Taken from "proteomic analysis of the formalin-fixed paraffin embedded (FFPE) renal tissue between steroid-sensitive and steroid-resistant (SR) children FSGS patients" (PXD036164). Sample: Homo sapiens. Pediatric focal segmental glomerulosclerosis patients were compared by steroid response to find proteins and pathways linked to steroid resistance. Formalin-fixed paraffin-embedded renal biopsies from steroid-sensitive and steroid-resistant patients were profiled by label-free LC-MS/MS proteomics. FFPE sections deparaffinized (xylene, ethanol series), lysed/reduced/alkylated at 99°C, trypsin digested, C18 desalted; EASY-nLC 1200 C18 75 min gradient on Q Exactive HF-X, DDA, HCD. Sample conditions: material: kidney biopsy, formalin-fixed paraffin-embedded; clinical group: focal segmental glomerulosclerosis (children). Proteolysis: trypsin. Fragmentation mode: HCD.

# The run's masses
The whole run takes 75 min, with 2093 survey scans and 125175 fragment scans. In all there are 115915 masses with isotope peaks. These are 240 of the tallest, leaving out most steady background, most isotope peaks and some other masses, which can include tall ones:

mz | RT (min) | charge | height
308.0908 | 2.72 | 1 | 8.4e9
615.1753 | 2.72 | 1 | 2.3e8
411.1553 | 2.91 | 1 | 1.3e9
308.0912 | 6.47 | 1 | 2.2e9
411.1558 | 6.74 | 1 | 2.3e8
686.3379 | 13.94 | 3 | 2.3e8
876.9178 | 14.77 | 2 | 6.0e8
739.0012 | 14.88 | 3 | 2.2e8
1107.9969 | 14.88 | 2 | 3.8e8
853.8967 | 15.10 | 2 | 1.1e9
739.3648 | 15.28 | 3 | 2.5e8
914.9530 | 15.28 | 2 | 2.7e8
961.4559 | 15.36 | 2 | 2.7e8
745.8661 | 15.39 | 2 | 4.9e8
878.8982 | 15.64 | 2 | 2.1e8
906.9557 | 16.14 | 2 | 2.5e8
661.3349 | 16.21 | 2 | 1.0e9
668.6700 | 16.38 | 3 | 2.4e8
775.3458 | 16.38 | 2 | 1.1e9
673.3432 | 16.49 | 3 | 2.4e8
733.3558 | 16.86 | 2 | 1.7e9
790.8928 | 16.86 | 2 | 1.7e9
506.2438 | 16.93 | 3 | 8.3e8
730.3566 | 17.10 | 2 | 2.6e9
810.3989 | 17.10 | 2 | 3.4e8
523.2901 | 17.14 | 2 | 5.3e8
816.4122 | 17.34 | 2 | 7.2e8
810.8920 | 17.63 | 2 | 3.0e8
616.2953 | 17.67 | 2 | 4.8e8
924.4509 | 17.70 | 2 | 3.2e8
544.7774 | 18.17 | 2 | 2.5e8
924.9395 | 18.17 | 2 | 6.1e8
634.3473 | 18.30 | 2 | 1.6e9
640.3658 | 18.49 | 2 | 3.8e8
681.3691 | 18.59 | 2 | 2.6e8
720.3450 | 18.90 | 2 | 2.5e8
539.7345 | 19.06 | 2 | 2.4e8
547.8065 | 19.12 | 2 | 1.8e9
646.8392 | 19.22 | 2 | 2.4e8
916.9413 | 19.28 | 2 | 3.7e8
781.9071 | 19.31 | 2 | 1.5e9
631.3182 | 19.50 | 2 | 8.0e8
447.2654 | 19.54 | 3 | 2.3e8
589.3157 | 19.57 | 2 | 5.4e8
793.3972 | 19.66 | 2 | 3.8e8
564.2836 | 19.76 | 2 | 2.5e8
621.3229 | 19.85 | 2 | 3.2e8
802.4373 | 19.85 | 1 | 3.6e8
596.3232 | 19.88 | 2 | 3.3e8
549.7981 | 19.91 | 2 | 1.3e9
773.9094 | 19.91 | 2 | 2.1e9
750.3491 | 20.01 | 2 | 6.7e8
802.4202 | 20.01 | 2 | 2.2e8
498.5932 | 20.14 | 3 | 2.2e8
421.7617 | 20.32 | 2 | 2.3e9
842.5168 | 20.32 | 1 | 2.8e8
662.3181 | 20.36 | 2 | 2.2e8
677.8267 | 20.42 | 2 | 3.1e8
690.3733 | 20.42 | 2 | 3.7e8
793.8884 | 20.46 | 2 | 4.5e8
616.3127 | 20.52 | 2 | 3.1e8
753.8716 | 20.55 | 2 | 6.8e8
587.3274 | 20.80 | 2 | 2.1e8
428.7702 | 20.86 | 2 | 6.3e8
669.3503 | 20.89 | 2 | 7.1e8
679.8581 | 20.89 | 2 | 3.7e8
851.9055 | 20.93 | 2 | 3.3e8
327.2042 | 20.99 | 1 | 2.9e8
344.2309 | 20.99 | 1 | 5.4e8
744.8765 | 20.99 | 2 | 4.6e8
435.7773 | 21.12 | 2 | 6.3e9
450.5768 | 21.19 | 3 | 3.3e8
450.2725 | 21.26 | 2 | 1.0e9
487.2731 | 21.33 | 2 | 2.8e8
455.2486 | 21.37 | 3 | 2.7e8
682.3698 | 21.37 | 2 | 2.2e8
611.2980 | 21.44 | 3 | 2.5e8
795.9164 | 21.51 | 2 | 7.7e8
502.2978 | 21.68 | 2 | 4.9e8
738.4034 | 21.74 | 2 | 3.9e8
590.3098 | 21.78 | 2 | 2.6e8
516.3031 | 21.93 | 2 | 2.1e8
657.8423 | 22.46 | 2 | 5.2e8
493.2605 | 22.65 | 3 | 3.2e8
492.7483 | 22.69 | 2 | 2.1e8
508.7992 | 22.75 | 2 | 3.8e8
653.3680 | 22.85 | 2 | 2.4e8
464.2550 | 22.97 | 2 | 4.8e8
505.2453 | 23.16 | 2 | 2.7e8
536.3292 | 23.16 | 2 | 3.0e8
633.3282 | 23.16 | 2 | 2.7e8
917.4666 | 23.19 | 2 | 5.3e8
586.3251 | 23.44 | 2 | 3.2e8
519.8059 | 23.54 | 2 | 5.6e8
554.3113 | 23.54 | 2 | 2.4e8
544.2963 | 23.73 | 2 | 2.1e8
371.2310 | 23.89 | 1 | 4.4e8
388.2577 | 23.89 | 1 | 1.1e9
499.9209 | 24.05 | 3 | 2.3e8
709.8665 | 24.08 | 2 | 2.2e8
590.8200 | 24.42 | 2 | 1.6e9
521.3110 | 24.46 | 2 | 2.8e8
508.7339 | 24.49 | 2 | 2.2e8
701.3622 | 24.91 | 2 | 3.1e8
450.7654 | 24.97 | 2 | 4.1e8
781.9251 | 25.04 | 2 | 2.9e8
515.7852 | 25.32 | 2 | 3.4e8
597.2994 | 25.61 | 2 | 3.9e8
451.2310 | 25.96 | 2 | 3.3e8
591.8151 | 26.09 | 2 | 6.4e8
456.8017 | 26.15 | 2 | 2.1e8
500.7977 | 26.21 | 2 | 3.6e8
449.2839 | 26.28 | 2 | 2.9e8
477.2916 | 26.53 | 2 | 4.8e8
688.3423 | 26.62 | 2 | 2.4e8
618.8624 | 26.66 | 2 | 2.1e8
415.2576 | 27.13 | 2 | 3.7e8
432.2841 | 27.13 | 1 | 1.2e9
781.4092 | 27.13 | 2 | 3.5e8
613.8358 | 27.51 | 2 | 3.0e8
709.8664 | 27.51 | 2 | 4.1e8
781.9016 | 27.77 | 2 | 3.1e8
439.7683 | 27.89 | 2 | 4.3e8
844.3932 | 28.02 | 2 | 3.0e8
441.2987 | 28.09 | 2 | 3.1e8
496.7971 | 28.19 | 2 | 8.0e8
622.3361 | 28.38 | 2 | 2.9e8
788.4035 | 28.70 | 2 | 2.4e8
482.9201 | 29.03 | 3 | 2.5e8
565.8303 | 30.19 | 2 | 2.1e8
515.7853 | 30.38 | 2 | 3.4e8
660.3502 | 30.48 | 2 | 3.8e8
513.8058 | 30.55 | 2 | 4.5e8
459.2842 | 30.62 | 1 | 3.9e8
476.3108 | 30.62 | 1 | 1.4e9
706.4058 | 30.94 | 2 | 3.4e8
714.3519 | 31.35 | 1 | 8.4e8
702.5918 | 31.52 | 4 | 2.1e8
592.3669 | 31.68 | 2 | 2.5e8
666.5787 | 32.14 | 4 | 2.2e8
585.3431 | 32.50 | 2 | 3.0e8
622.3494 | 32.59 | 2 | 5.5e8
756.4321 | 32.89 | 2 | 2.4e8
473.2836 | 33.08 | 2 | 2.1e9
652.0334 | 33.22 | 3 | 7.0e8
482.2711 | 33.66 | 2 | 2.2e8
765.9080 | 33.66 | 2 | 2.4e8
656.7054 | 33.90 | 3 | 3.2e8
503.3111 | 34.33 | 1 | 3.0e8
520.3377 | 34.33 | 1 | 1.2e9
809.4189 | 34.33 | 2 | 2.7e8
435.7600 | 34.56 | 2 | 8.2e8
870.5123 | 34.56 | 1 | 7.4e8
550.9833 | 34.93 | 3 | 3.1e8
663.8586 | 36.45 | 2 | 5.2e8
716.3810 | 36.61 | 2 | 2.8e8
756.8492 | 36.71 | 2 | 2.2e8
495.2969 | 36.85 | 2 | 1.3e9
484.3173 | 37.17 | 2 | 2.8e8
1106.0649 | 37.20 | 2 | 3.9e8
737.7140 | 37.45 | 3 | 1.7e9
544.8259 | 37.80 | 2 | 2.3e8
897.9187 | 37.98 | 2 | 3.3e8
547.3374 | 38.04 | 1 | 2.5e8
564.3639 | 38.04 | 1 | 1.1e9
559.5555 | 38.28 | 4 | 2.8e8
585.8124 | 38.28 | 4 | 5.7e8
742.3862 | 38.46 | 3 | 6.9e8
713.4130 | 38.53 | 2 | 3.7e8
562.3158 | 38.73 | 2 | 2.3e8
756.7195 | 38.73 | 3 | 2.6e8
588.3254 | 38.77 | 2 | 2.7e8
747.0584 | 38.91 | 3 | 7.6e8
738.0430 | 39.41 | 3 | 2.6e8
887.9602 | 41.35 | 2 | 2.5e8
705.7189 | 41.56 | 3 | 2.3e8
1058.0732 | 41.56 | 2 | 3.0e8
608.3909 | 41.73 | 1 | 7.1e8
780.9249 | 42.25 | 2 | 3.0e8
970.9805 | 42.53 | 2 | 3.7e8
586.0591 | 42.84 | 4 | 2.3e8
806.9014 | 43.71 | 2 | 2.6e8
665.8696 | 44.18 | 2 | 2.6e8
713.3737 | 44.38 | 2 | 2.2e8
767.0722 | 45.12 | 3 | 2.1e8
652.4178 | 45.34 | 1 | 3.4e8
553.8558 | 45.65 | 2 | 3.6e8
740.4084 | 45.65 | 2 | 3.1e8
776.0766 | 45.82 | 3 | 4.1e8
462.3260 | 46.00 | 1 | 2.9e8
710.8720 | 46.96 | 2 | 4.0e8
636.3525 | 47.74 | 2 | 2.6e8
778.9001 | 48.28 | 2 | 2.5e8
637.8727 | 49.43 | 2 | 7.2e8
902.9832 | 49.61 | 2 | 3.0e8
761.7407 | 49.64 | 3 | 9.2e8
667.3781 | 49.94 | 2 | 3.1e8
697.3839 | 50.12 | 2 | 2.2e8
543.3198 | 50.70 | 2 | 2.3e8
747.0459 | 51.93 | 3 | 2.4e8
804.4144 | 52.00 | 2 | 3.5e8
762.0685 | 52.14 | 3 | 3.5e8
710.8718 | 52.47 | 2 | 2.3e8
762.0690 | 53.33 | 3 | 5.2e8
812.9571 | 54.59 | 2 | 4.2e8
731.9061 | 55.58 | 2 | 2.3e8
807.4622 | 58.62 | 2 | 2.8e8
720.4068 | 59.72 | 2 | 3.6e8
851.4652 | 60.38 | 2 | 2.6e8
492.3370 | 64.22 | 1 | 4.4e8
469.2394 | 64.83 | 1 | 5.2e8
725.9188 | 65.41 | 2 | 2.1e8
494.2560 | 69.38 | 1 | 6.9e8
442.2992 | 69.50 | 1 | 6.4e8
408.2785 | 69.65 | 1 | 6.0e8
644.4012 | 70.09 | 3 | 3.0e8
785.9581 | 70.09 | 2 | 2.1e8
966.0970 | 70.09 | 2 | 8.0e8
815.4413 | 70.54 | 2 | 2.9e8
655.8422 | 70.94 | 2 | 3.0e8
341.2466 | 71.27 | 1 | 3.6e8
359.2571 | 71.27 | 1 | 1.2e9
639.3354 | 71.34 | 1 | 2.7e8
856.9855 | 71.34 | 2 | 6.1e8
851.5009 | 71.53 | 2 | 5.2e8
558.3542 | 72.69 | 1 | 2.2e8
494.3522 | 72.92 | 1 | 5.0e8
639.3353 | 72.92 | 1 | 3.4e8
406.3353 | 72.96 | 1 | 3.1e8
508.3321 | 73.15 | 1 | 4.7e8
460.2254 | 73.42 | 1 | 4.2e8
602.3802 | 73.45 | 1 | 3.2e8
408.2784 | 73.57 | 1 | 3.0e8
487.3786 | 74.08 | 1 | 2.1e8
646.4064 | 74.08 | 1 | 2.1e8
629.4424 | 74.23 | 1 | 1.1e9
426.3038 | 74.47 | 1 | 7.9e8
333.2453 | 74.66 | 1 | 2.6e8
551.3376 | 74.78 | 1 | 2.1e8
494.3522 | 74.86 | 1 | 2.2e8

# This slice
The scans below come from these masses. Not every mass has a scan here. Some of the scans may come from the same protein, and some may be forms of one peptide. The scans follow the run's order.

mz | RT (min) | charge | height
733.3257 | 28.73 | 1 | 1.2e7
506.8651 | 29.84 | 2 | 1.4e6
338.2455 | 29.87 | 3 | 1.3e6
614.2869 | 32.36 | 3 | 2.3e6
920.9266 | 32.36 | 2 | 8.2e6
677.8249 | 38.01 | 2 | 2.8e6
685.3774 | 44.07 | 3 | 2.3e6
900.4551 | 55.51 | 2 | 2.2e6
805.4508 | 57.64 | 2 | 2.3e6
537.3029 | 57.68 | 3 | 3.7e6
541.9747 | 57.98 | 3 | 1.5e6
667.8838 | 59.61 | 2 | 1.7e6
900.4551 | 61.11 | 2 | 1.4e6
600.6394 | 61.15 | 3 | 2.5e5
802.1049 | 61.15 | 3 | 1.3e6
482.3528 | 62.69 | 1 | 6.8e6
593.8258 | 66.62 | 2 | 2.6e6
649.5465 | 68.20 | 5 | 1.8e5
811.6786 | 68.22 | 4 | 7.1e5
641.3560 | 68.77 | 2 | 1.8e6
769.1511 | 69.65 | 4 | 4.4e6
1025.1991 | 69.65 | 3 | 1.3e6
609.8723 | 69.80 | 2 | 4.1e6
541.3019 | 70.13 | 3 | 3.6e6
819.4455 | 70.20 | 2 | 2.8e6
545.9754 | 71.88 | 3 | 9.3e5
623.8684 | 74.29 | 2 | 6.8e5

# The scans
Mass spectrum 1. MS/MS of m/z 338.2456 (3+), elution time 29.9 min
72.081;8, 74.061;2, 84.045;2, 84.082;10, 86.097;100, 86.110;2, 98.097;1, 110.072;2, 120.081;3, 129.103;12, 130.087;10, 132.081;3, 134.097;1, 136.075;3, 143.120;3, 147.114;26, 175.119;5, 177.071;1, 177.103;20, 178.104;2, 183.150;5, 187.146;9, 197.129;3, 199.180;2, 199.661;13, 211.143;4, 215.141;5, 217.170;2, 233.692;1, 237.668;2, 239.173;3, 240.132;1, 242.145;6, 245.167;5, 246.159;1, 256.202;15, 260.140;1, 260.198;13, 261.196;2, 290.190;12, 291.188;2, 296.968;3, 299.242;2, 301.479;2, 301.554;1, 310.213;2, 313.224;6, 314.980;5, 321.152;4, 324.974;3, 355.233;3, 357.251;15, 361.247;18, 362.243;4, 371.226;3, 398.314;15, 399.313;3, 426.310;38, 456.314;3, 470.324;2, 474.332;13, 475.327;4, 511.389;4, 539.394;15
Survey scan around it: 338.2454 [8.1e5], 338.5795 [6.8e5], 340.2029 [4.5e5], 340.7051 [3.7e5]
Interpreted peaks:
y_1+ 147.114
y_1++ 74.061
y_2+ 260.198
y_3+ 361.247
y_4+ 474.332
y_4++ 237.668
b_2+ 256.202
b_3+ 313.224
b_4+ 426.310
b_5+ 539.394
y_1-H2O+ 129.103
y_1-NH3+ 130.087
y_4-H2O+ 456.314
b_2-NH3+ 239.173
b_5-H2O++ 261.196
a_4+ 398.314
LT-CO internal 187.146
LT-H2O internal 197.129
LT internal 215.141
Imm-V 72.081
Imm-K-NH3 84.082
Imm-L/I 86.097
Leading candidate: VK[+28.0313]GLILTLK - 85%
Protein: Phenazine biosynthesis-like domain-containing protein (PBLD, P30039)

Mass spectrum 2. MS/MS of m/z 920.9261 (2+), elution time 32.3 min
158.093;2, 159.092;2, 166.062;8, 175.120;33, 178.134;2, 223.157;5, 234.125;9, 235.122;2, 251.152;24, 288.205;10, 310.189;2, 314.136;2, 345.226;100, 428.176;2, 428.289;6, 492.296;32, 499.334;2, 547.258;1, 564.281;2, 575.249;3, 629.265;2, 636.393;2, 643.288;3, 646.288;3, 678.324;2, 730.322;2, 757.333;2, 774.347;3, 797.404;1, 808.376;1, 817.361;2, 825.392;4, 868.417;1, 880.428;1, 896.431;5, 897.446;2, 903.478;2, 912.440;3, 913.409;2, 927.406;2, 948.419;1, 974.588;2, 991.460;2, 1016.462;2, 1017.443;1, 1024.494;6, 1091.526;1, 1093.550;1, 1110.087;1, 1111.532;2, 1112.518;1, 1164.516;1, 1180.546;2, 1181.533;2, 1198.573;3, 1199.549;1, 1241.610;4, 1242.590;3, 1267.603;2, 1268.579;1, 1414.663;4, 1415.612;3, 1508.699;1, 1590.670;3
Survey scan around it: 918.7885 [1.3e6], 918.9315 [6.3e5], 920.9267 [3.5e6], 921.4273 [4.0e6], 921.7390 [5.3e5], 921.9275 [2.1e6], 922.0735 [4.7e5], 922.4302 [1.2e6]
Interpreted peaks:
y_1+ 175.120
y_2+ 288.205
y_3+ 345.226
y_4+ 492.296
y_5+ 643.288
y_6+ 730.322
y_7+ 817.361
b_2+ 251.152
b_5+ 564.281
b_6+ 678.324
b_7+ 825.392
b_8+ 896.431
b_9+ 1024.494
b_10+ 1111.532
y_1-NH3+ 158.093
y_8-H2O+ 927.406
b_10-H2O++ 547.258
b_11-H2O+ 1180.546
b_11-NH3+ 1181.533
a_2+ 223.157
a_7+ 797.404
HP internal 235.122
PTD internal 314.136
PTDNF internal 575.249
PTDNFA internal 646.288
Leading candidate: LHPTDNFAQSSC[+47.9847]FGLR - 90%
Protein: Phenazine biosynthesis-like domain-containing protein (PBLD, P30039)

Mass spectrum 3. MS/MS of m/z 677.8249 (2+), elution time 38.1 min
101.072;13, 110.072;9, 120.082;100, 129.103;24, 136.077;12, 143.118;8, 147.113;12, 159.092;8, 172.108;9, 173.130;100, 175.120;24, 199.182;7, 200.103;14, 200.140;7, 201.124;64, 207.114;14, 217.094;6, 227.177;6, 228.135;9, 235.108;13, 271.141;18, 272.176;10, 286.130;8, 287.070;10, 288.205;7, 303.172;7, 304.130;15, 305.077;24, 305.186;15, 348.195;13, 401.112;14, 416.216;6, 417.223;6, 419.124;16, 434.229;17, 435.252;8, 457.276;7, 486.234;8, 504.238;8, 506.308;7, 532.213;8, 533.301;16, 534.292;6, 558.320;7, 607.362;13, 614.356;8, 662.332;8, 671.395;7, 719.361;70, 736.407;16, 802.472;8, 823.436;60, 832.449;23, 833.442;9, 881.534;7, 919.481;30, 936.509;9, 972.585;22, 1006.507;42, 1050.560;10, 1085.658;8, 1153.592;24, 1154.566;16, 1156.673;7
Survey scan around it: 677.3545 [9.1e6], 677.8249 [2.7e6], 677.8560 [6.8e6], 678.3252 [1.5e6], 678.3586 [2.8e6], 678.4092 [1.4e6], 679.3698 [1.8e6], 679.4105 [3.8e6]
Interpreted peaks:
y_1+ 175.120
y_2+ 288.205
y_4+ 506.308
y_5+ 607.362
y_6+ 736.407
y_7+ 823.436
y_8+ 936.509
y_9+ 1050.560
b_2+ 305.077
b_3+ 419.124
b_4+ 532.213
y_6-NH3+ 719.361
y_8-NH3+ 919.481
b_2-H2O+ 287.070
b_3-H2O+ 401.112
Imm-F 120.082
Leading candidate: [+27.9949]-EM[+15.9949]NLSETAFIR - 85%
Protein: Phenazine biosynthesis-like domain-containing protein (PBLD, P30039)

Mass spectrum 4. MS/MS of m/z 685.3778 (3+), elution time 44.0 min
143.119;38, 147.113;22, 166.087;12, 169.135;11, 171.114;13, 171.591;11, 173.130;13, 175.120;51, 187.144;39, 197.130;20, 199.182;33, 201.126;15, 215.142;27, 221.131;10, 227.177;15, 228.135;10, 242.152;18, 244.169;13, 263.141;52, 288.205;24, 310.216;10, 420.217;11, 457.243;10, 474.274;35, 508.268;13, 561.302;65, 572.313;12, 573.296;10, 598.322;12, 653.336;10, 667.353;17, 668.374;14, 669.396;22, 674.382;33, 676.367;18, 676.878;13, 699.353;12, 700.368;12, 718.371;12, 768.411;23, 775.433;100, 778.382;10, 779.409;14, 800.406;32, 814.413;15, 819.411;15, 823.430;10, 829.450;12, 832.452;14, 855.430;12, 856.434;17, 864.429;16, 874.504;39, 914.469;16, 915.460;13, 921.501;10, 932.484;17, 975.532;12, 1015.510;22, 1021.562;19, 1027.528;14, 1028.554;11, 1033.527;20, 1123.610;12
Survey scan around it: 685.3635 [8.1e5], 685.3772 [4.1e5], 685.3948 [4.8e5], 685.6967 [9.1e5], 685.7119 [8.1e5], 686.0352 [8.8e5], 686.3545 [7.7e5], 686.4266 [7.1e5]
Interpreted peaks:
y_1+ 175.120
y_2+ 288.205
y_4+ 474.274
y_5+ 561.302
y_6+ 674.382
y_7+ 775.433
y_8+ 874.504
y_9+ 1021.562
b_6+ 718.371
b_7+ 819.411
b_8+ 932.484
b_9+ 1033.527
y_4-NH3+ 457.243
b_8-H2O+ 914.469
b_8-NH3+ 915.460
b_9-H2O+ 1015.510
b_9-H2O++ 508.268
Leading candidate: IK[+14.0157]NM[+15.9949]NSTLTFVTLSGELR - 80%
Protein: Phenazine biosynthesis-like domain-containing protein (PBLD, P30039), if the peptide is right

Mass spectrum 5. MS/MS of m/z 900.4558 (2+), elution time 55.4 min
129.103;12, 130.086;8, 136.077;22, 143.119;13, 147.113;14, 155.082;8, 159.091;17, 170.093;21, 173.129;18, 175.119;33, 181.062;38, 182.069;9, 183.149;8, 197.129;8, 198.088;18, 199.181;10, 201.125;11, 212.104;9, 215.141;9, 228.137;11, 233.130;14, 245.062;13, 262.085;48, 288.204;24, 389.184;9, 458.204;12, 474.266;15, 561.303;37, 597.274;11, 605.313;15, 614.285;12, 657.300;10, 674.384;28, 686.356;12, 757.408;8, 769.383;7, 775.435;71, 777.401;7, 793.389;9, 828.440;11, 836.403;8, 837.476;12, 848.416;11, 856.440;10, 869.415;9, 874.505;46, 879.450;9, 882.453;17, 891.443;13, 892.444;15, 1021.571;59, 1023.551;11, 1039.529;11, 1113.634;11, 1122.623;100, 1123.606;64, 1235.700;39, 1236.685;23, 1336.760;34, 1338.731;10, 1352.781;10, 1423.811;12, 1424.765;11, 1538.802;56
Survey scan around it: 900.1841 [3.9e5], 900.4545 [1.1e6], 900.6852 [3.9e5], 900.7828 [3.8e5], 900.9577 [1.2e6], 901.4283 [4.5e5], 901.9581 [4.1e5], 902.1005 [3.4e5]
Interpreted peaks:
y_1+ 175.119
y_2+ 288.204
y_4+ 474.266
y_5+ 561.303
y_6+ 674.384
y_7+ 775.435
y_8+ 874.505
y_9+ 1021.571
y_10+ 1122.623
y_11+ 1235.700
y_12+ 1336.760
y_14+ 1538.802
b_2+ 262.085
y_7-H2O+ 757.408
b_2-CH4SO+ 198.088
b_2-NH3+ 245.062
prec-H2O++ 891.443
VT-CO internal 173.129
TL-H2O internal 197.129
VT internal 201.125
TL internal 215.141
Leading candidate: NM[+15.9949]N[+0.9840]STLTFVTLSGELR - 90%
Protein: Phenazine biosynthesis-like domain-containing protein (PBLD, P30039)

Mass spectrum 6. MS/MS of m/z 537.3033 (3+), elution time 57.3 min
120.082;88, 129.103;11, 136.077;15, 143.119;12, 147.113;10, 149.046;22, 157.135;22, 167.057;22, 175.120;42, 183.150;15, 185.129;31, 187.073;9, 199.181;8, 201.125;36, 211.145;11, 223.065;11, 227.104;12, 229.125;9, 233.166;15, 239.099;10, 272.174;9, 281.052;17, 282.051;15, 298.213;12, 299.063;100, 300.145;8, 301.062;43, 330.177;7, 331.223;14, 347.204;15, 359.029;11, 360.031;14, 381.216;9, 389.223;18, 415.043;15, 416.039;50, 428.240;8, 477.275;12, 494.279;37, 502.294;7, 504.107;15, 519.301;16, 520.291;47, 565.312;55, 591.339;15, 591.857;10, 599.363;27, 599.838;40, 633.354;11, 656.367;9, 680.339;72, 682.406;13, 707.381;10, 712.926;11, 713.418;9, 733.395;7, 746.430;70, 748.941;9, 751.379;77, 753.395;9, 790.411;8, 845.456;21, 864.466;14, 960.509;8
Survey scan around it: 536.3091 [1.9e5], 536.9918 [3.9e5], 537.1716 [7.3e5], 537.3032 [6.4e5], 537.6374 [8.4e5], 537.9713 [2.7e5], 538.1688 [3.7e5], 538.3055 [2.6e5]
Interpreted peaks:
y_1+ 175.120
y_3+ 347.204
y_4+ 494.279
y_5+ 565.312
y_6+ 680.339
y_7+ 751.379
y_8+ 864.466
b_3+ 389.223
b_5+ 599.363
b_6+ 746.430
y_3-NH3+ 330.177
Imm-F 120.082
Leading candidate: M[+15.9949]KLPIFIADAFTAR - 99%
Protein: Phenazine biosynthesis-like domain-containing protein (PBLD, P30039)

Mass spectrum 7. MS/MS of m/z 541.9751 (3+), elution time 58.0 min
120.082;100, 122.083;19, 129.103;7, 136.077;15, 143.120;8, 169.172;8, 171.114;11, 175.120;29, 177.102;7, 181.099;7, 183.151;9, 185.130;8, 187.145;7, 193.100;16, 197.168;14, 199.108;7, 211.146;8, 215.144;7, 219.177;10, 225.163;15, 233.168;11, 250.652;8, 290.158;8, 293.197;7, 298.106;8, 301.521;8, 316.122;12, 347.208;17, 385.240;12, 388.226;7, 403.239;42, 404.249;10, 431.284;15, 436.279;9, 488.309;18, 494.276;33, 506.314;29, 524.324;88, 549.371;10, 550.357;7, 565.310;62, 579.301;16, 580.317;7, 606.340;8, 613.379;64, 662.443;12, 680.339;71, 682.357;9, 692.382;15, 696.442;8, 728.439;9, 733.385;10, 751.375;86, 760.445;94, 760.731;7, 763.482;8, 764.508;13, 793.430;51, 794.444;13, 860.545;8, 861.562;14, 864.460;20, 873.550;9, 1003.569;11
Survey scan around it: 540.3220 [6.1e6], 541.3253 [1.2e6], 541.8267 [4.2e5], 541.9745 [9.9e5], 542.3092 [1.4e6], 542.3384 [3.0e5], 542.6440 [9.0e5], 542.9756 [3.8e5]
Compared with scan 6, this peptide measures about 14.02 Da heavier. Recurring here: that scan's y_1+, y_3+, y_4+, y_5+, y_6+, y_7+ and y_8+. Moved by the same mass: that scan's b_3+ to 403.239, b_5+ to 613.379, b_6+ to 760.445.
Interpreted peaks:
y_1+ 175.120
y_3+ 347.208
y_4+ 494.276
y_5+ 565.310
y_6+ 680.339
y_7+ 751.375
y_8+ 864.460
b_2+ 290.158
b_3+ 403.239
b_4++ 250.652
b_5+ 613.379
b_6+ 760.445
LP-CO internal 183.151
IA internal 185.130
LP internal 211.146
Imm-F 120.082
Leading candidate: M[+15.9949]K[+14.0157]LPIFIADAFTAR - 90%
Protein: Phenazine biosynthesis-like domain-containing protein (PBLD, P30039)

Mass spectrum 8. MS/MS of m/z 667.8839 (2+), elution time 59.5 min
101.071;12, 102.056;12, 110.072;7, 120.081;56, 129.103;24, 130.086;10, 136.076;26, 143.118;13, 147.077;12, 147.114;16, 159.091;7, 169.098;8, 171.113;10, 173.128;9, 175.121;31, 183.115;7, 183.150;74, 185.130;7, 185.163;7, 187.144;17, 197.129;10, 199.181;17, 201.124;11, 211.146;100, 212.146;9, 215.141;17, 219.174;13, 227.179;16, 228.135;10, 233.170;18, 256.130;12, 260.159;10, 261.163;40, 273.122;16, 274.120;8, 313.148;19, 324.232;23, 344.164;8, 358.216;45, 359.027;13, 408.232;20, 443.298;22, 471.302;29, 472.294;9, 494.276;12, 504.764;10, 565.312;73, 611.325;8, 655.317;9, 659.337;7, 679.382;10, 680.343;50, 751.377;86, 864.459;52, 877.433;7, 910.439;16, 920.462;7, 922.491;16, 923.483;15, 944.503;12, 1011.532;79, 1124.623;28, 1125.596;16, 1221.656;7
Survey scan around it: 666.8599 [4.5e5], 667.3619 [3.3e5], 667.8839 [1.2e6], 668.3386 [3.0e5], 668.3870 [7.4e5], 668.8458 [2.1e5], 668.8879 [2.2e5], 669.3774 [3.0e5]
Against scan 6, this peptide measures about 275.13 Da lighter. Recurring here: scan 6's y_1+, y_4+, y_5+, y_6+, y_7+ and y_8+. Shifted by that mass: scan 6's b_5+ to 324.232 (b_3+ here), b_6+ to 471.302 (b_4+ here).
Interpreted peaks:
y_1+ 175.121
y_4+ 494.276
y_5+ 565.312
y_6+ 680.343
y_7+ 751.377
y_8+ 864.459
y_9+ 1011.532
y_10+ 1124.623
y_11+ 1221.656
b_2+ 211.146
b_3+ 324.232
b_4+ 471.302
a_2+ 183.150
IA internal 185.130
IF internal 261.163
PIF internal 358.216
Imm-F 120.081
Leading candidate: LPIFIADAFTAR - 99%
Protein: Phenazine biosynthesis-like domain-containing protein (PBLD, P30039)

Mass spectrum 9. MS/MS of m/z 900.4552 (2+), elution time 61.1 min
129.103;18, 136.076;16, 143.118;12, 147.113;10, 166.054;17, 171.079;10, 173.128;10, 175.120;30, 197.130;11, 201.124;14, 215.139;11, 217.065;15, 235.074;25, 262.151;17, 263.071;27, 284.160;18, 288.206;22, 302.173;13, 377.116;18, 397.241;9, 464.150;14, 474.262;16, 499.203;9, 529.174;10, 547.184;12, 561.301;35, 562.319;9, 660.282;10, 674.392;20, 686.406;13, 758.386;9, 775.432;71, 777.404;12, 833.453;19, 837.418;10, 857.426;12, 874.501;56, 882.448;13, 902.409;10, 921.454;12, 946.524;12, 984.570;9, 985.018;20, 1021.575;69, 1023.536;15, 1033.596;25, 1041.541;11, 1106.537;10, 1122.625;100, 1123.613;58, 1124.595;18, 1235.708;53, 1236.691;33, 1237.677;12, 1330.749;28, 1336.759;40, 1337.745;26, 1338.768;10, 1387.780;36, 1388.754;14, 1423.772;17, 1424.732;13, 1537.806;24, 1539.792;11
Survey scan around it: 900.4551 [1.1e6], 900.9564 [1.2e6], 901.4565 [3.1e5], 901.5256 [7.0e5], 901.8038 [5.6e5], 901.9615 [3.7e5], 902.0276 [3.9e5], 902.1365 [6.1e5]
The same precursor as scan 5, but 6 min later. A modification may sit on another residue here, which would move the fragments between the two sites. Shared peaks include that scan's y_5+, y_6+, y_7+, y_8+, y_9+, y_10+, y_11+ and y_12+.
Interpreted peaks:
y_1+ 175.120
y_2+ 288.206
y_4+ 474.262
y_5+ 561.301
y_6+ 674.392
y_7+ 775.432
y_8+ 874.501
y_9+ 1021.575
y_10+ 1122.625
y_11+ 1235.708
y_12+ 1336.759
y_13+ 1423.772
y_14+ 1537.806
b_2+ 263.071
b_3+ 377.116
b_4+ 464.150
b_5-H2O+ 547.184
b_6-H2O+ 660.282
a_2+ 235.074
VT-CO internal 173.128
TL-H2O internal 197.130
VT internal 201.124
TL internal 215.139
STL-H2O internal 284.160
STL internal 302.173
Leading candidate: N[+0.9840]M[+15.9949]NSTLTFVTLSGELR - 99%
Protein: Phenazine biosynthesis-like domain-containing protein (PBLD, P30039)

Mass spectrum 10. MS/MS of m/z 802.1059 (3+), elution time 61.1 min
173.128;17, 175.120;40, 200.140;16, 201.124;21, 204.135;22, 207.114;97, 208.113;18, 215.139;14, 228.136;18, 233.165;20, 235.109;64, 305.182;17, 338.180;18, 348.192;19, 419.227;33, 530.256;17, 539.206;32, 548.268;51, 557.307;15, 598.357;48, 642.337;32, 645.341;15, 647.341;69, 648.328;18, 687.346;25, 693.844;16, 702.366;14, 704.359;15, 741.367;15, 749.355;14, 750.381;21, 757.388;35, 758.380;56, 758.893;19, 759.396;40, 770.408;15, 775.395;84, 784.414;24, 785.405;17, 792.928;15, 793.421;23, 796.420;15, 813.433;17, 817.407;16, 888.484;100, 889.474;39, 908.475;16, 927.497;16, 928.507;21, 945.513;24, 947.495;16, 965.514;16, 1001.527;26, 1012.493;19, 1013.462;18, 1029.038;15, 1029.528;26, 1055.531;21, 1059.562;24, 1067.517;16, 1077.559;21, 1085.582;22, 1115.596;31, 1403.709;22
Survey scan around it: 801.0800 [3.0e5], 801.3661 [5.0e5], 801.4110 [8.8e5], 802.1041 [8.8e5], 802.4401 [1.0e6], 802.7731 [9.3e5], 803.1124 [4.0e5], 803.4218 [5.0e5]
Interpreted peaks:
y_2+ 204.135
y_3+ 305.182
y_4+ 419.227
y_5+ 548.268
y_6+ 647.341
y_7+ 775.395
y_8+ 888.484
y_10+ 1115.596
y_18++ 1029.038
y_19++ 1085.582
b_2+ 235.109
b_3+ 348.192
b_6+ 704.359
b_9+ 1059.562
b_11++ 645.341
b_12+ 1403.709
b_12++ 702.366
b_13++ 758.893
y_5-H2O+ 530.256
y_7-H2O+ 757.388
y_7-NH3+ 758.380
b_6-NH3+ 687.346
b_8-NH3+ 928.507
b_12-NH3++ 693.844
b_13-NH3++ 750.381
a_2+ 207.114
prec-NH3+++ 796.420
NL-CO internal 200.140
NL internal 228.136
Leading candidate: SFLENLK[+14.0157]VNTENLLQVENTGK - 65%; alternatively SFLENLKVNTE[+14.0157]NLLQVENTGK - 15%
The fragments leave the site open.
Protein: Phenazine biosynthesis-like domain-containing protein (PBLD, P30039)

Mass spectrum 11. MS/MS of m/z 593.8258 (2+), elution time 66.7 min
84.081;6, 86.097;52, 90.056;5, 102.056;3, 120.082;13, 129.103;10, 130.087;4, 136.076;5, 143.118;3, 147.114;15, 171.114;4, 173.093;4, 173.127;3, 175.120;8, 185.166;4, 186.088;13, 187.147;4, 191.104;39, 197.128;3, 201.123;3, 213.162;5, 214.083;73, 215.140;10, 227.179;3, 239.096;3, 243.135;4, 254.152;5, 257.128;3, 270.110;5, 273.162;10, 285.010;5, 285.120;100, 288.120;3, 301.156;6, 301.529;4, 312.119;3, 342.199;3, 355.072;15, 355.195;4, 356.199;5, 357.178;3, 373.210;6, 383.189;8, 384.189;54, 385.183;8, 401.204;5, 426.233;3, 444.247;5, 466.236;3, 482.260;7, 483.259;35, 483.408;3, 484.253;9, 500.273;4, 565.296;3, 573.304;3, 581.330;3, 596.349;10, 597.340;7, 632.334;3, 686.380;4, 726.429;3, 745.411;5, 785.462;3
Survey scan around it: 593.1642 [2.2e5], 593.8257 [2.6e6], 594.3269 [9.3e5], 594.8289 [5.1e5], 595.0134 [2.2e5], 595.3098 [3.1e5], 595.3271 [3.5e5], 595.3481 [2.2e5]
Interpreted peaks:
y_1+ 90.056
y_2+ 191.104
b_3+ 214.083
b_4+ 285.120
b_5+ 384.189
b_6+ 483.259
b_7+ 596.349
y_2-H2O+ 173.093
y_5-H2O+ 444.247
y_7-H2O+ 686.380
a_3+ 186.088
a_4+ 257.128
AV-CO internal 143.118
AV internal 171.114
VL-CO internal 185.166
TL-CO internal 187.147
TL-H2O internal 197.128
VL internal 213.162
TL internal 215.140
LE internal 243.135
EGT-H2O internal 270.110
EGT internal 288.120
GTLT internal 373.210
LEGT internal 401.204
Imm-L/I 86.097
Imm-E 102.056
Leading candidate: [+27.9949]-GGAAVVLEGTLTA - 90%
Protein: Phenazine biosynthesis-like domain-containing protein (PBLD, P30039)

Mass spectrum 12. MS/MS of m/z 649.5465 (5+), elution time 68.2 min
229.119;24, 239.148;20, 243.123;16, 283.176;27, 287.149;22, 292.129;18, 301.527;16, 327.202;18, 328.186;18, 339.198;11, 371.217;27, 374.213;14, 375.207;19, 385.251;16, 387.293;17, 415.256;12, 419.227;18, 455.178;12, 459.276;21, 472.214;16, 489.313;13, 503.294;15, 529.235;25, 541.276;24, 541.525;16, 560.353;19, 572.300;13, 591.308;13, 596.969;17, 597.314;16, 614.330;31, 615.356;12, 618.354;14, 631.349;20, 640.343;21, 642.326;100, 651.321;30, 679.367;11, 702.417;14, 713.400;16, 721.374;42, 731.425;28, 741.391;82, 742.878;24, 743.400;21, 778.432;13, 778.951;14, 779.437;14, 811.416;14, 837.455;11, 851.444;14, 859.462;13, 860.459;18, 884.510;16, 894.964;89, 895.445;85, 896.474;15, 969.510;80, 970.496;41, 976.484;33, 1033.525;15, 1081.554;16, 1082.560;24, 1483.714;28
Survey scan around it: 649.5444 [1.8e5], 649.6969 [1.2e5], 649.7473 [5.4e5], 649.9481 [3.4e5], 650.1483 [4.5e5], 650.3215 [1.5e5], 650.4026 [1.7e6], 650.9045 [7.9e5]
Interpreted peaks:
y_7+ 859.462
y_9++ 572.300
y_12+ 1483.714
y_15++ 894.964
y_15+++ 596.969
y_16++ 976.484
y_16+++ 651.321
y_18++ 1081.554
y_18+++ 721.374
b_4+ 472.214
b_5+ 529.235
b_6+ 642.326
b_7+ 741.391
b_9+ 969.510
b_8-NH3+ 837.455
b_8-NH3++ 419.227
a_6+ 614.330
a_7+ 713.400
VLD internal 328.186
Leading candidate: RAEDGIVLDLPLYPAHPQDFHE[+14.0157]VEDLIK - 10%; alternatively RAEDGIVLDLPLYPAHPQDFHEVE[+14.0157]DLIK - 10%; alternatively RAEDGIVLDLPLYPAHPQDFHEVEDLIK[+14.0157] - 5%; alternatively RAEDGIVLDLPLYPAHPQDFHEVED[+14.0157]LIK - 5%
The fragments leave the site open.
Protein: Phenazine biosynthesis-like domain-containing protein (PBLD, P30039), if the peptide is right

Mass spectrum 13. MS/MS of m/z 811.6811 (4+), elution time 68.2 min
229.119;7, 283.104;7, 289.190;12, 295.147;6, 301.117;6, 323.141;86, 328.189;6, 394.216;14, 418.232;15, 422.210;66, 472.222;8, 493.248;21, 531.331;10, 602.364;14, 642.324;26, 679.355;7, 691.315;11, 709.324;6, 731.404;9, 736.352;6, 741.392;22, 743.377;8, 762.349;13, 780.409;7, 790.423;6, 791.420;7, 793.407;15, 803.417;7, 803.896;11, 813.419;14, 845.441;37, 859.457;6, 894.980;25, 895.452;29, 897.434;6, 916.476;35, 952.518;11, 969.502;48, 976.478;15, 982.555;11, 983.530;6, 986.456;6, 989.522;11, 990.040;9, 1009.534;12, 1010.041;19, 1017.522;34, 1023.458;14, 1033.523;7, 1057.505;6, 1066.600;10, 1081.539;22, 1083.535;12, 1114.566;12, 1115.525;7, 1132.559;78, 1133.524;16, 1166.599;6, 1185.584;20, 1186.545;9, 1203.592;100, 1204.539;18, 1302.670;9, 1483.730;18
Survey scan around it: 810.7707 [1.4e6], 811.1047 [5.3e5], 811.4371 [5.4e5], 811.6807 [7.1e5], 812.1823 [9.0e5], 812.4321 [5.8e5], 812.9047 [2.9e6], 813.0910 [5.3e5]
Interpreted peaks:
y_12+ 1483.730
y_16++ 976.478
y_18++ 1081.539
b_4+ 472.222
b_6+ 642.324
b_7+ 741.392
b_9+ 969.502
Leading candidate: RAEDGIVLDLPLYPAHPQDFHE[+14.0157]VEDLIK - 10%; alternatively RAEDGIVLDLPLYPAHPQD[+14.0157]FHEVEDLIK - 10%; alternatively RAEDGIVLDLPLYPAHPQDFHEVE[+14.0157]DLIK - 10%; alternatively RAEDGIVLDLPLYPAHPQDFHEVED[+14.0157]LIK - 5%
The fragments leave the site open.
Protein: Phenazine biosynthesis-like domain-containing protein (PBLD, P30039), if the peptide is right

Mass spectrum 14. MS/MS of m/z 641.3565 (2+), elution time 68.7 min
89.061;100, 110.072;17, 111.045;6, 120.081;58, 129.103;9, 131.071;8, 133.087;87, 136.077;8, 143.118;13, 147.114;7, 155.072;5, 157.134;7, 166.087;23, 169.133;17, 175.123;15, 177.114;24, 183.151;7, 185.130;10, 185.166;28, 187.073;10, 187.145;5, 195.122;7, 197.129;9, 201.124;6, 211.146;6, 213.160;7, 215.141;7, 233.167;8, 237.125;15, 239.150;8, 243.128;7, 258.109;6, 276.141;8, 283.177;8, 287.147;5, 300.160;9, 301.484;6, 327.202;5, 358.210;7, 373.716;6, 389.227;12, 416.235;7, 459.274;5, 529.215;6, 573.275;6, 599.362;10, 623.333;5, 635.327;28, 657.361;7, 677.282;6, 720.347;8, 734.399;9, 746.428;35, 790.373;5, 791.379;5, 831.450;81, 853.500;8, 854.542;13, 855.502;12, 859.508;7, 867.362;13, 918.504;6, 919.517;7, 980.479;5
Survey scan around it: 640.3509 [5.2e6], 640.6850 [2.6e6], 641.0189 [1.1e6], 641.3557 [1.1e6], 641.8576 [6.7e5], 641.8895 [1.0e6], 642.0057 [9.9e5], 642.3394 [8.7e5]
Relative to scan 6, this peptide measures about 328.19 Da lighter. The peaks in common include that scan's b_3+, b_5+ and b_6+. Shifted by that mass: that scan's y_4+ to 166.087 (y_1+ here), y_5+ to 237.125 (y_2+ here).
Interpreted peaks:
y_1+ 166.087
y_2+ 237.125
b_2+ 276.141
b_3+ 389.227
b_5+ 599.362
b_6+ 746.428
b_6++ 373.716
b_7+ 859.508
Imm-F 120.081
Leading candidate: M[+15.9949]KLPIFIADAF - 99%
Protein: Phenazine biosynthesis-like domain-containing protein (PBLD, P30039)

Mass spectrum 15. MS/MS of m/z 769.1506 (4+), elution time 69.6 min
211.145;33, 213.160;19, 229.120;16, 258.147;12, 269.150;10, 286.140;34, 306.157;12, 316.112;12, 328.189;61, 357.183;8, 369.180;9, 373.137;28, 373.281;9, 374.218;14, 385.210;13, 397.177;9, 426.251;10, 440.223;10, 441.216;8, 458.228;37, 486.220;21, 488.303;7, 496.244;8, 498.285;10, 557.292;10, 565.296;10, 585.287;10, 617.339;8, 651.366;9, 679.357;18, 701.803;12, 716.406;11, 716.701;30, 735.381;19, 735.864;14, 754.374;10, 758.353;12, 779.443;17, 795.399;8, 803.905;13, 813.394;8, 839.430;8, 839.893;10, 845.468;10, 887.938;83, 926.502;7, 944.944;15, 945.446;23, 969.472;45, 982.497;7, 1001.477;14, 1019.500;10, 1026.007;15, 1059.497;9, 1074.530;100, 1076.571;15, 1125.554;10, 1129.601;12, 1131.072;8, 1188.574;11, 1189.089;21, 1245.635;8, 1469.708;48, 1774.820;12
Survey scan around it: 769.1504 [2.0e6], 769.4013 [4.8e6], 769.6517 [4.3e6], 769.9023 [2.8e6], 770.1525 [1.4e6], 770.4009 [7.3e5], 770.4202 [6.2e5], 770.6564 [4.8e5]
Interpreted peaks:
y_3+ 373.281
y_4+ 488.303
y_5+ 617.339
y_6+ 716.406
y_7+ 845.468
y_9+ 1129.601
y_9++ 565.296
y_11+++ 458.228
y_12+ 1469.708
y_12++ 735.381
y_13++ 803.905
y_14++ 839.430
y_15++ 887.938
y_16++ 969.472
y_17++ 1026.007
y_18++ 1074.530
y_18+++ 716.701
y_19++ 1131.072
y_20++ 1188.574
b_3+ 316.112
b_4+ 373.137
b_5+ 486.220
b_6+ 585.287
b_8+ 813.394
b_8-H2O+ 795.399
a_6+ 557.292
LP internal 211.145
IV internal 213.160
DGI internal 286.140
PAH internal 306.157
DGIV internal 385.210
PLYPAH internal 679.357
Leading candidate: AEDGIVLDLPLYPAHPQDFHEVEDLIK - 99%
Protein: Phenazine biosynthesis-like domain-containing protein (PBLD, P30039)

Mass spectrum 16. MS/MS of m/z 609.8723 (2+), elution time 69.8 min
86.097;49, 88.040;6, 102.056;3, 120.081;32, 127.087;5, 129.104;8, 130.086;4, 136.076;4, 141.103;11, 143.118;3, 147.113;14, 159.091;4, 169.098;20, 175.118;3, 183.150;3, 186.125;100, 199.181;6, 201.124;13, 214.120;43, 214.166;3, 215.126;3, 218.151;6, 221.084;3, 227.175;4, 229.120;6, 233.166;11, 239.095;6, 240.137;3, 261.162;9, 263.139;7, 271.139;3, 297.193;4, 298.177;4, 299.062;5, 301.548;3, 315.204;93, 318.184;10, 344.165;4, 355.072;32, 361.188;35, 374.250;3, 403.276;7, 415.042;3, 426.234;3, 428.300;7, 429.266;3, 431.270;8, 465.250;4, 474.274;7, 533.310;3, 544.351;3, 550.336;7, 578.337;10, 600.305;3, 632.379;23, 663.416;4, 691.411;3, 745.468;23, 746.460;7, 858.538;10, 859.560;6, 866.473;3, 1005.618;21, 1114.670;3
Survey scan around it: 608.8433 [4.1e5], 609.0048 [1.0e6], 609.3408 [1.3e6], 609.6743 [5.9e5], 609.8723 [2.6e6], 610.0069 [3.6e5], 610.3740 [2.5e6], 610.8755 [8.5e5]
Interpreted peaks:
y_1+ 147.113
y_2+ 218.151
y_3+ 315.204
y_6+ 632.379
y_7+ 745.468
y_9+ 1005.618
b_2+ 214.120
b_3+ 361.188
b_4+ 474.274
y_1-H2O+ 129.104
y_1-NH3+ 130.086
y_2-NH3+ 201.124
y_3-H2O+ 297.193
y_3-NH3+ 298.177
b_3-NH3+ 344.165
a_2+ 186.125
PA-CO internal 141.103
PA internal 169.098
LL-CO internal 199.181
LL internal 227.175
FL-CO internal 233.166
FL internal 261.162
LGF internal 318.184
FLLG internal 431.270
Imm-L/I 86.097
Imm-F 120.081
Leading candidate: NVFLLGFIPAK - 99%
Protein: Regulator of nonsense transcripts 1 (UPF1, Q92900)

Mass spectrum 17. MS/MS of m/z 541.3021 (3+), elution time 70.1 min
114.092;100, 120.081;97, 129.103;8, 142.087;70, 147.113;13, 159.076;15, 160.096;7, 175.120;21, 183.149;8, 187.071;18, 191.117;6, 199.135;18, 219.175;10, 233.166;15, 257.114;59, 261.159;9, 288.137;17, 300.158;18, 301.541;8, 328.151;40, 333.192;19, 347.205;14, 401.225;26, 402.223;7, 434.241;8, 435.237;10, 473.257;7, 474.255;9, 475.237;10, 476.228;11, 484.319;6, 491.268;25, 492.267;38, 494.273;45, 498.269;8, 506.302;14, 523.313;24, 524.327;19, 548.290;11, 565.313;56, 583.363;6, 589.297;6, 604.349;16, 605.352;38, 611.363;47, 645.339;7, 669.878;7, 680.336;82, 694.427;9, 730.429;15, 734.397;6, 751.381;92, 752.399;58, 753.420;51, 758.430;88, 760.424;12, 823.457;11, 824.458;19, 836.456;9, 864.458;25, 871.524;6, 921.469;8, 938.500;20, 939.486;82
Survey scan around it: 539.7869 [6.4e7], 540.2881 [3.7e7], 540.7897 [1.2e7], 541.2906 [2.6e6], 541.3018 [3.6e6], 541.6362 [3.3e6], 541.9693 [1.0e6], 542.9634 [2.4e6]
Against scan 6, the neutral mass is about 12.00 Da heavier. The peaks in common include that scan's y_1+, y_3+, y_4+, y_5+, y_6+, y_7+ and y_8+. Moved by the same mass: that scan's b_3+ to 401.225, b_5+ to 611.363, b_6+ to 758.430.
Interpreted peaks:
y_1+ 175.120
y_3+ 347.205
y_4+ 494.273
y_5+ 565.313
y_6+ 680.336
y_7+ 751.381
y_8+ 864.458
b_2+ 288.137
b_3+ 401.225
b_4+ 498.269
b_5+ 611.363
b_6+ 758.430
b_7+ 871.524
y_5-NH3+ 548.290
a_5+ 583.363
IAD internal 300.158
Imm-F 120.081
Leading candidate: [+27.9949]-MKLPIFIADAFTAR - 80%; alternatively MK[+27.9949]LPIFIADAFTAR - 10%
The fragments leave the site open.
Protein: Phenazine biosynthesis-like domain-containing protein (PBLD, P30039)

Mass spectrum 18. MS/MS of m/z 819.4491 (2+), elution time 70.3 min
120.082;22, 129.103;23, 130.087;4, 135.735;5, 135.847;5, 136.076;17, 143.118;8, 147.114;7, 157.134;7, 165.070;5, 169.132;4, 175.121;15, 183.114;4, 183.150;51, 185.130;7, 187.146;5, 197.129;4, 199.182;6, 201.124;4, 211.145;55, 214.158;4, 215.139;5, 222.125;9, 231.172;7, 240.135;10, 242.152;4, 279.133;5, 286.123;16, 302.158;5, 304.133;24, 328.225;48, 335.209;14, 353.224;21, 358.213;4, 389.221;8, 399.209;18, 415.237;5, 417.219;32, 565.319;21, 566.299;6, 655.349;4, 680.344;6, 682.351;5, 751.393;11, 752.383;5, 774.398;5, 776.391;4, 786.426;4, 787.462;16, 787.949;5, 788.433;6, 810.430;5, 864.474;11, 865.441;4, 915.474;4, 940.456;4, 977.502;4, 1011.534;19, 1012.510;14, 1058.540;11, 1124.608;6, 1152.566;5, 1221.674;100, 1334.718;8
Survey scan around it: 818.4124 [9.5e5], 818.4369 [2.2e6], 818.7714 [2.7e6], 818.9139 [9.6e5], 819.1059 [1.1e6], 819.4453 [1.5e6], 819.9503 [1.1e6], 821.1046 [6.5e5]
Compared with scan 6, the neutral mass is about 28.00 Da heavier. Shared peaks include scan 6's y_1+, y_5+, y_6+, y_7+ and y_8+. Moved by the same mass: scan 6's b_3+ to 417.219.
Interpreted peaks:
y_1+ 175.121
y_5+ 565.319
y_6+ 680.344
y_7+ 751.393
y_8+ 864.474
y_9+ 1011.534
y_10+ 1124.608
y_11+ 1221.674
b_2+ 304.133
b_3+ 417.219
b_2-CH4SO+ 240.135
b_2-H2O+ 286.123
b_3-CH4SO+ 353.224
b_3-H2O+ 399.209
a_3+ 389.221
prec-H2O++ 810.430
PIF internal 358.213
Imm-F 120.082
Leading candidate: M[+15.9949]K[+27.9949]LPIFIADAFTAR - 65%; alternatively [+27.9949]-M[+15.9949]KLPIFIADAFTAR - 25%
The fragments leave the site open.
Protein: Phenazine biosynthesis-like domain-containing protein (PBLD, P30039)

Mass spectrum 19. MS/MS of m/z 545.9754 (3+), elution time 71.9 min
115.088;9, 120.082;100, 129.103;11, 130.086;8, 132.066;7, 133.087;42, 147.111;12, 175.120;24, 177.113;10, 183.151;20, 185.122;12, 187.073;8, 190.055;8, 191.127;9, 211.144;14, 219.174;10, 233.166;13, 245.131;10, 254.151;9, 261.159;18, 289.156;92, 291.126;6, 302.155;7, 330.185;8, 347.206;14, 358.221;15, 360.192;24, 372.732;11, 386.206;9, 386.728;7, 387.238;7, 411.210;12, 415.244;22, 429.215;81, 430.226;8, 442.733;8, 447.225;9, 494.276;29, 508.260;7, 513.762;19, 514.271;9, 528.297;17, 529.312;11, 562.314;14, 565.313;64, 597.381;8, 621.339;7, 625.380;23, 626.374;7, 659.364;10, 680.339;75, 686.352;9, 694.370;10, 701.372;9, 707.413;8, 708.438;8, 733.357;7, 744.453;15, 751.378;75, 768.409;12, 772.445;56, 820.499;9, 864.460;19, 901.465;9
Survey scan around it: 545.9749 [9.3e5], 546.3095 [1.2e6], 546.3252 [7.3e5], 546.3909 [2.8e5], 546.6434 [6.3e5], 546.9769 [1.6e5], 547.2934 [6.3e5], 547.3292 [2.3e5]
Compared with scan 6, the neutral mass is about 26.02 Da heavier. Shared peaks include scan 6's y_1+, y_3+, y_4+, y_5+, y_6+, y_7+ and y_8+. Moved by the same mass: scan 6's b_3+ to 415.244, b_5+ to 625.380, b_6+ to 772.445.
Interpreted peaks:
y_1+ 175.120
y_3+ 347.206
y_4+ 494.276
y_5+ 565.313
y_6+ 680.339
y_7+ 751.378
y_8+ 864.460
b_2+ 302.155
b_3+ 415.244
b_5+ 625.380
b_6+ 772.445
b_6++ 386.728
y_12-NH3++ 659.364
a_5+ 597.381
a_6+ 744.453
LP-CO internal 183.151
AD internal 187.073
LP internal 211.144
IF-CO internal 233.166
IF internal 261.159
FIAD internal 447.225
Imm-F 120.082
Leading candidate: [+42.0106]-MKLPIFIADAFTAR - 99%
Protein: Phenazine biosynthesis-like domain-containing protein (PBLD, P30039)

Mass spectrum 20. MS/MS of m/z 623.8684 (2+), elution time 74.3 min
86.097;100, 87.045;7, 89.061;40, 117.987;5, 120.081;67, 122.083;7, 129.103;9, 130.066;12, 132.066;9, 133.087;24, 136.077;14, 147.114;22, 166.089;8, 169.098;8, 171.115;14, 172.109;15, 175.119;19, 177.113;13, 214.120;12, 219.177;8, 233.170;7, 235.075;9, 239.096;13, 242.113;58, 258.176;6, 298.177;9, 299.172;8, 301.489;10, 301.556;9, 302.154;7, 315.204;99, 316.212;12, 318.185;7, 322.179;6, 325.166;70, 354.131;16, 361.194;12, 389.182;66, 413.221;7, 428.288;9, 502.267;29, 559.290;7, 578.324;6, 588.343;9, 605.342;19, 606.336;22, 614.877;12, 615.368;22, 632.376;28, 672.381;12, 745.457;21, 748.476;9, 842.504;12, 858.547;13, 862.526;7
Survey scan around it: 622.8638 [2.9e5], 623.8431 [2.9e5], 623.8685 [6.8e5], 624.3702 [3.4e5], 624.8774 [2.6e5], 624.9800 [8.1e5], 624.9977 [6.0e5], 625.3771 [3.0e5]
Against scan 16, this peptide measures about 27.99 Da heavier. Shared peaks include that scan's y_1+, y_3+, y_6+ and y_7+. Moved by the same mass: that scan's b_2+ to 242.113, b_3+ to 389.182, b_4+ to 502.267.
Interpreted peaks:
y_1+ 147.114
y_3+ 315.204
y_4+ 428.288
y_6+ 632.376
y_7+ 745.457
y_8+ 858.547
b_2+ 242.113
b_3+ 389.182
b_4+ 502.267
b_6+ 672.381
y_1-H2O+ 129.103
y_3-NH3+ 298.177
a_2+ 214.120
a_3+ 361.194
PA internal 169.098
LG internal 171.115
Imm-L/I 86.097
Imm-F 120.081
Leading candidate: [+27.9949]-NVFLLGFIPAK - 90%
Protein: Regulator of nonsense transcripts 1 (UPF1, Q92900)

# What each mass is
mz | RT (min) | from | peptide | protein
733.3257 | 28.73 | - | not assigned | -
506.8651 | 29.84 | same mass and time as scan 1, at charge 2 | VK[+28.0313]GLILTLK | PBLD
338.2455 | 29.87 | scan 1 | VK[+28.0313]GLILTLK | PBLD
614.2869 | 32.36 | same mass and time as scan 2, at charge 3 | LHPTDNFAQSSC[+47.9847]FGLR | PBLD
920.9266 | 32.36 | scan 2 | LHPTDNFAQSSC[+47.9847]FGLR | PBLD
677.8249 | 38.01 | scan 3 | [+27.9949]-EM[+15.9949]NLSETAFIR | PBLD
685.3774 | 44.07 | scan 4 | IK[+14.0157]NM[+15.9949]NSTLTFVTLSGELR (uncertain) | PBLD, if the peptide is right
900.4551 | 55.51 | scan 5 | NM[+15.9949]N[+0.9840]STLTFVTLSGELR | PBLD
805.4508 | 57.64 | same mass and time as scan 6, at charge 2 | M[+15.9949]KLPIFIADAFTAR | PBLD
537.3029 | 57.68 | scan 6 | M[+15.9949]KLPIFIADAFTAR | PBLD
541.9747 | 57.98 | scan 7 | M[+15.9949]K[+14.0157]LPIFIADAFTAR | PBLD
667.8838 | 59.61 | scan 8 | LPIFIADAFTAR | PBLD
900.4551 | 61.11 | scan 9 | N[+0.9840]M[+15.9949]NSTLTFVTLSGELR | PBLD
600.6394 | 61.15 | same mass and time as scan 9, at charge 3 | N[+0.9840]M[+15.9949]NSTLTFVTLSGELR | PBLD
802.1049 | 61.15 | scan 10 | SFLENLK[+14.0157]VNTENLLQVENTGK (site uncertain) | PBLD
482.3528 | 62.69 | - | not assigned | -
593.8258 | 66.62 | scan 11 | [+27.9949]-GGAAVVLEGTLTA | PBLD
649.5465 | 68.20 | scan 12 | RAEDGIVLDLPLYPAHPQDFHE[+14.0157]VEDLIK (only a guess) | PBLD, if the peptide is right
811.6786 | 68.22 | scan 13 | RAEDGIVLDLPLYPAHPQDFHE[+14.0157]VEDLIK (only a guess) | PBLD, if the peptide is right
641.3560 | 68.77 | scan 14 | M[+15.9949]KLPIFIADAF | PBLD
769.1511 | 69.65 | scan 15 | AEDGIVLDLPLYPAHPQDFHEVEDLIK | PBLD
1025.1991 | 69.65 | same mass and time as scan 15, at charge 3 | AEDGIVLDLPLYPAHPQDFHEVEDLIK | PBLD
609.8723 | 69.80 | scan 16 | NVFLLGFIPAK | UPF1
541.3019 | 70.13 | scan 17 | [+27.9949]-MKLPIFIADAFTAR (site uncertain) | PBLD
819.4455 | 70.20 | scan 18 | M[+15.9949]K[+27.9949]LPIFIADAFTAR (site uncertain) | PBLD
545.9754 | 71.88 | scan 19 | [+42.0106]-MKLPIFIADAFTAR | PBLD
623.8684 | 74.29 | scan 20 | [+27.9949]-NVFLLGFIPAK | UPF1

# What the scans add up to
- Scans 1, 2, 3, 5, 6, 7, 8, 9, 10, 11, 14, 15, 17, 18 and 19: 10 peptides of Phenazine biosynthesis-like domain-containing protein (PBLD, P30039). These scans cover residues 1-14, 41-51, 53-68, 96-111, 115-141, 172-201 and 276-288 of its 288 residues. Scans 4, 12 and 13 may belong here too.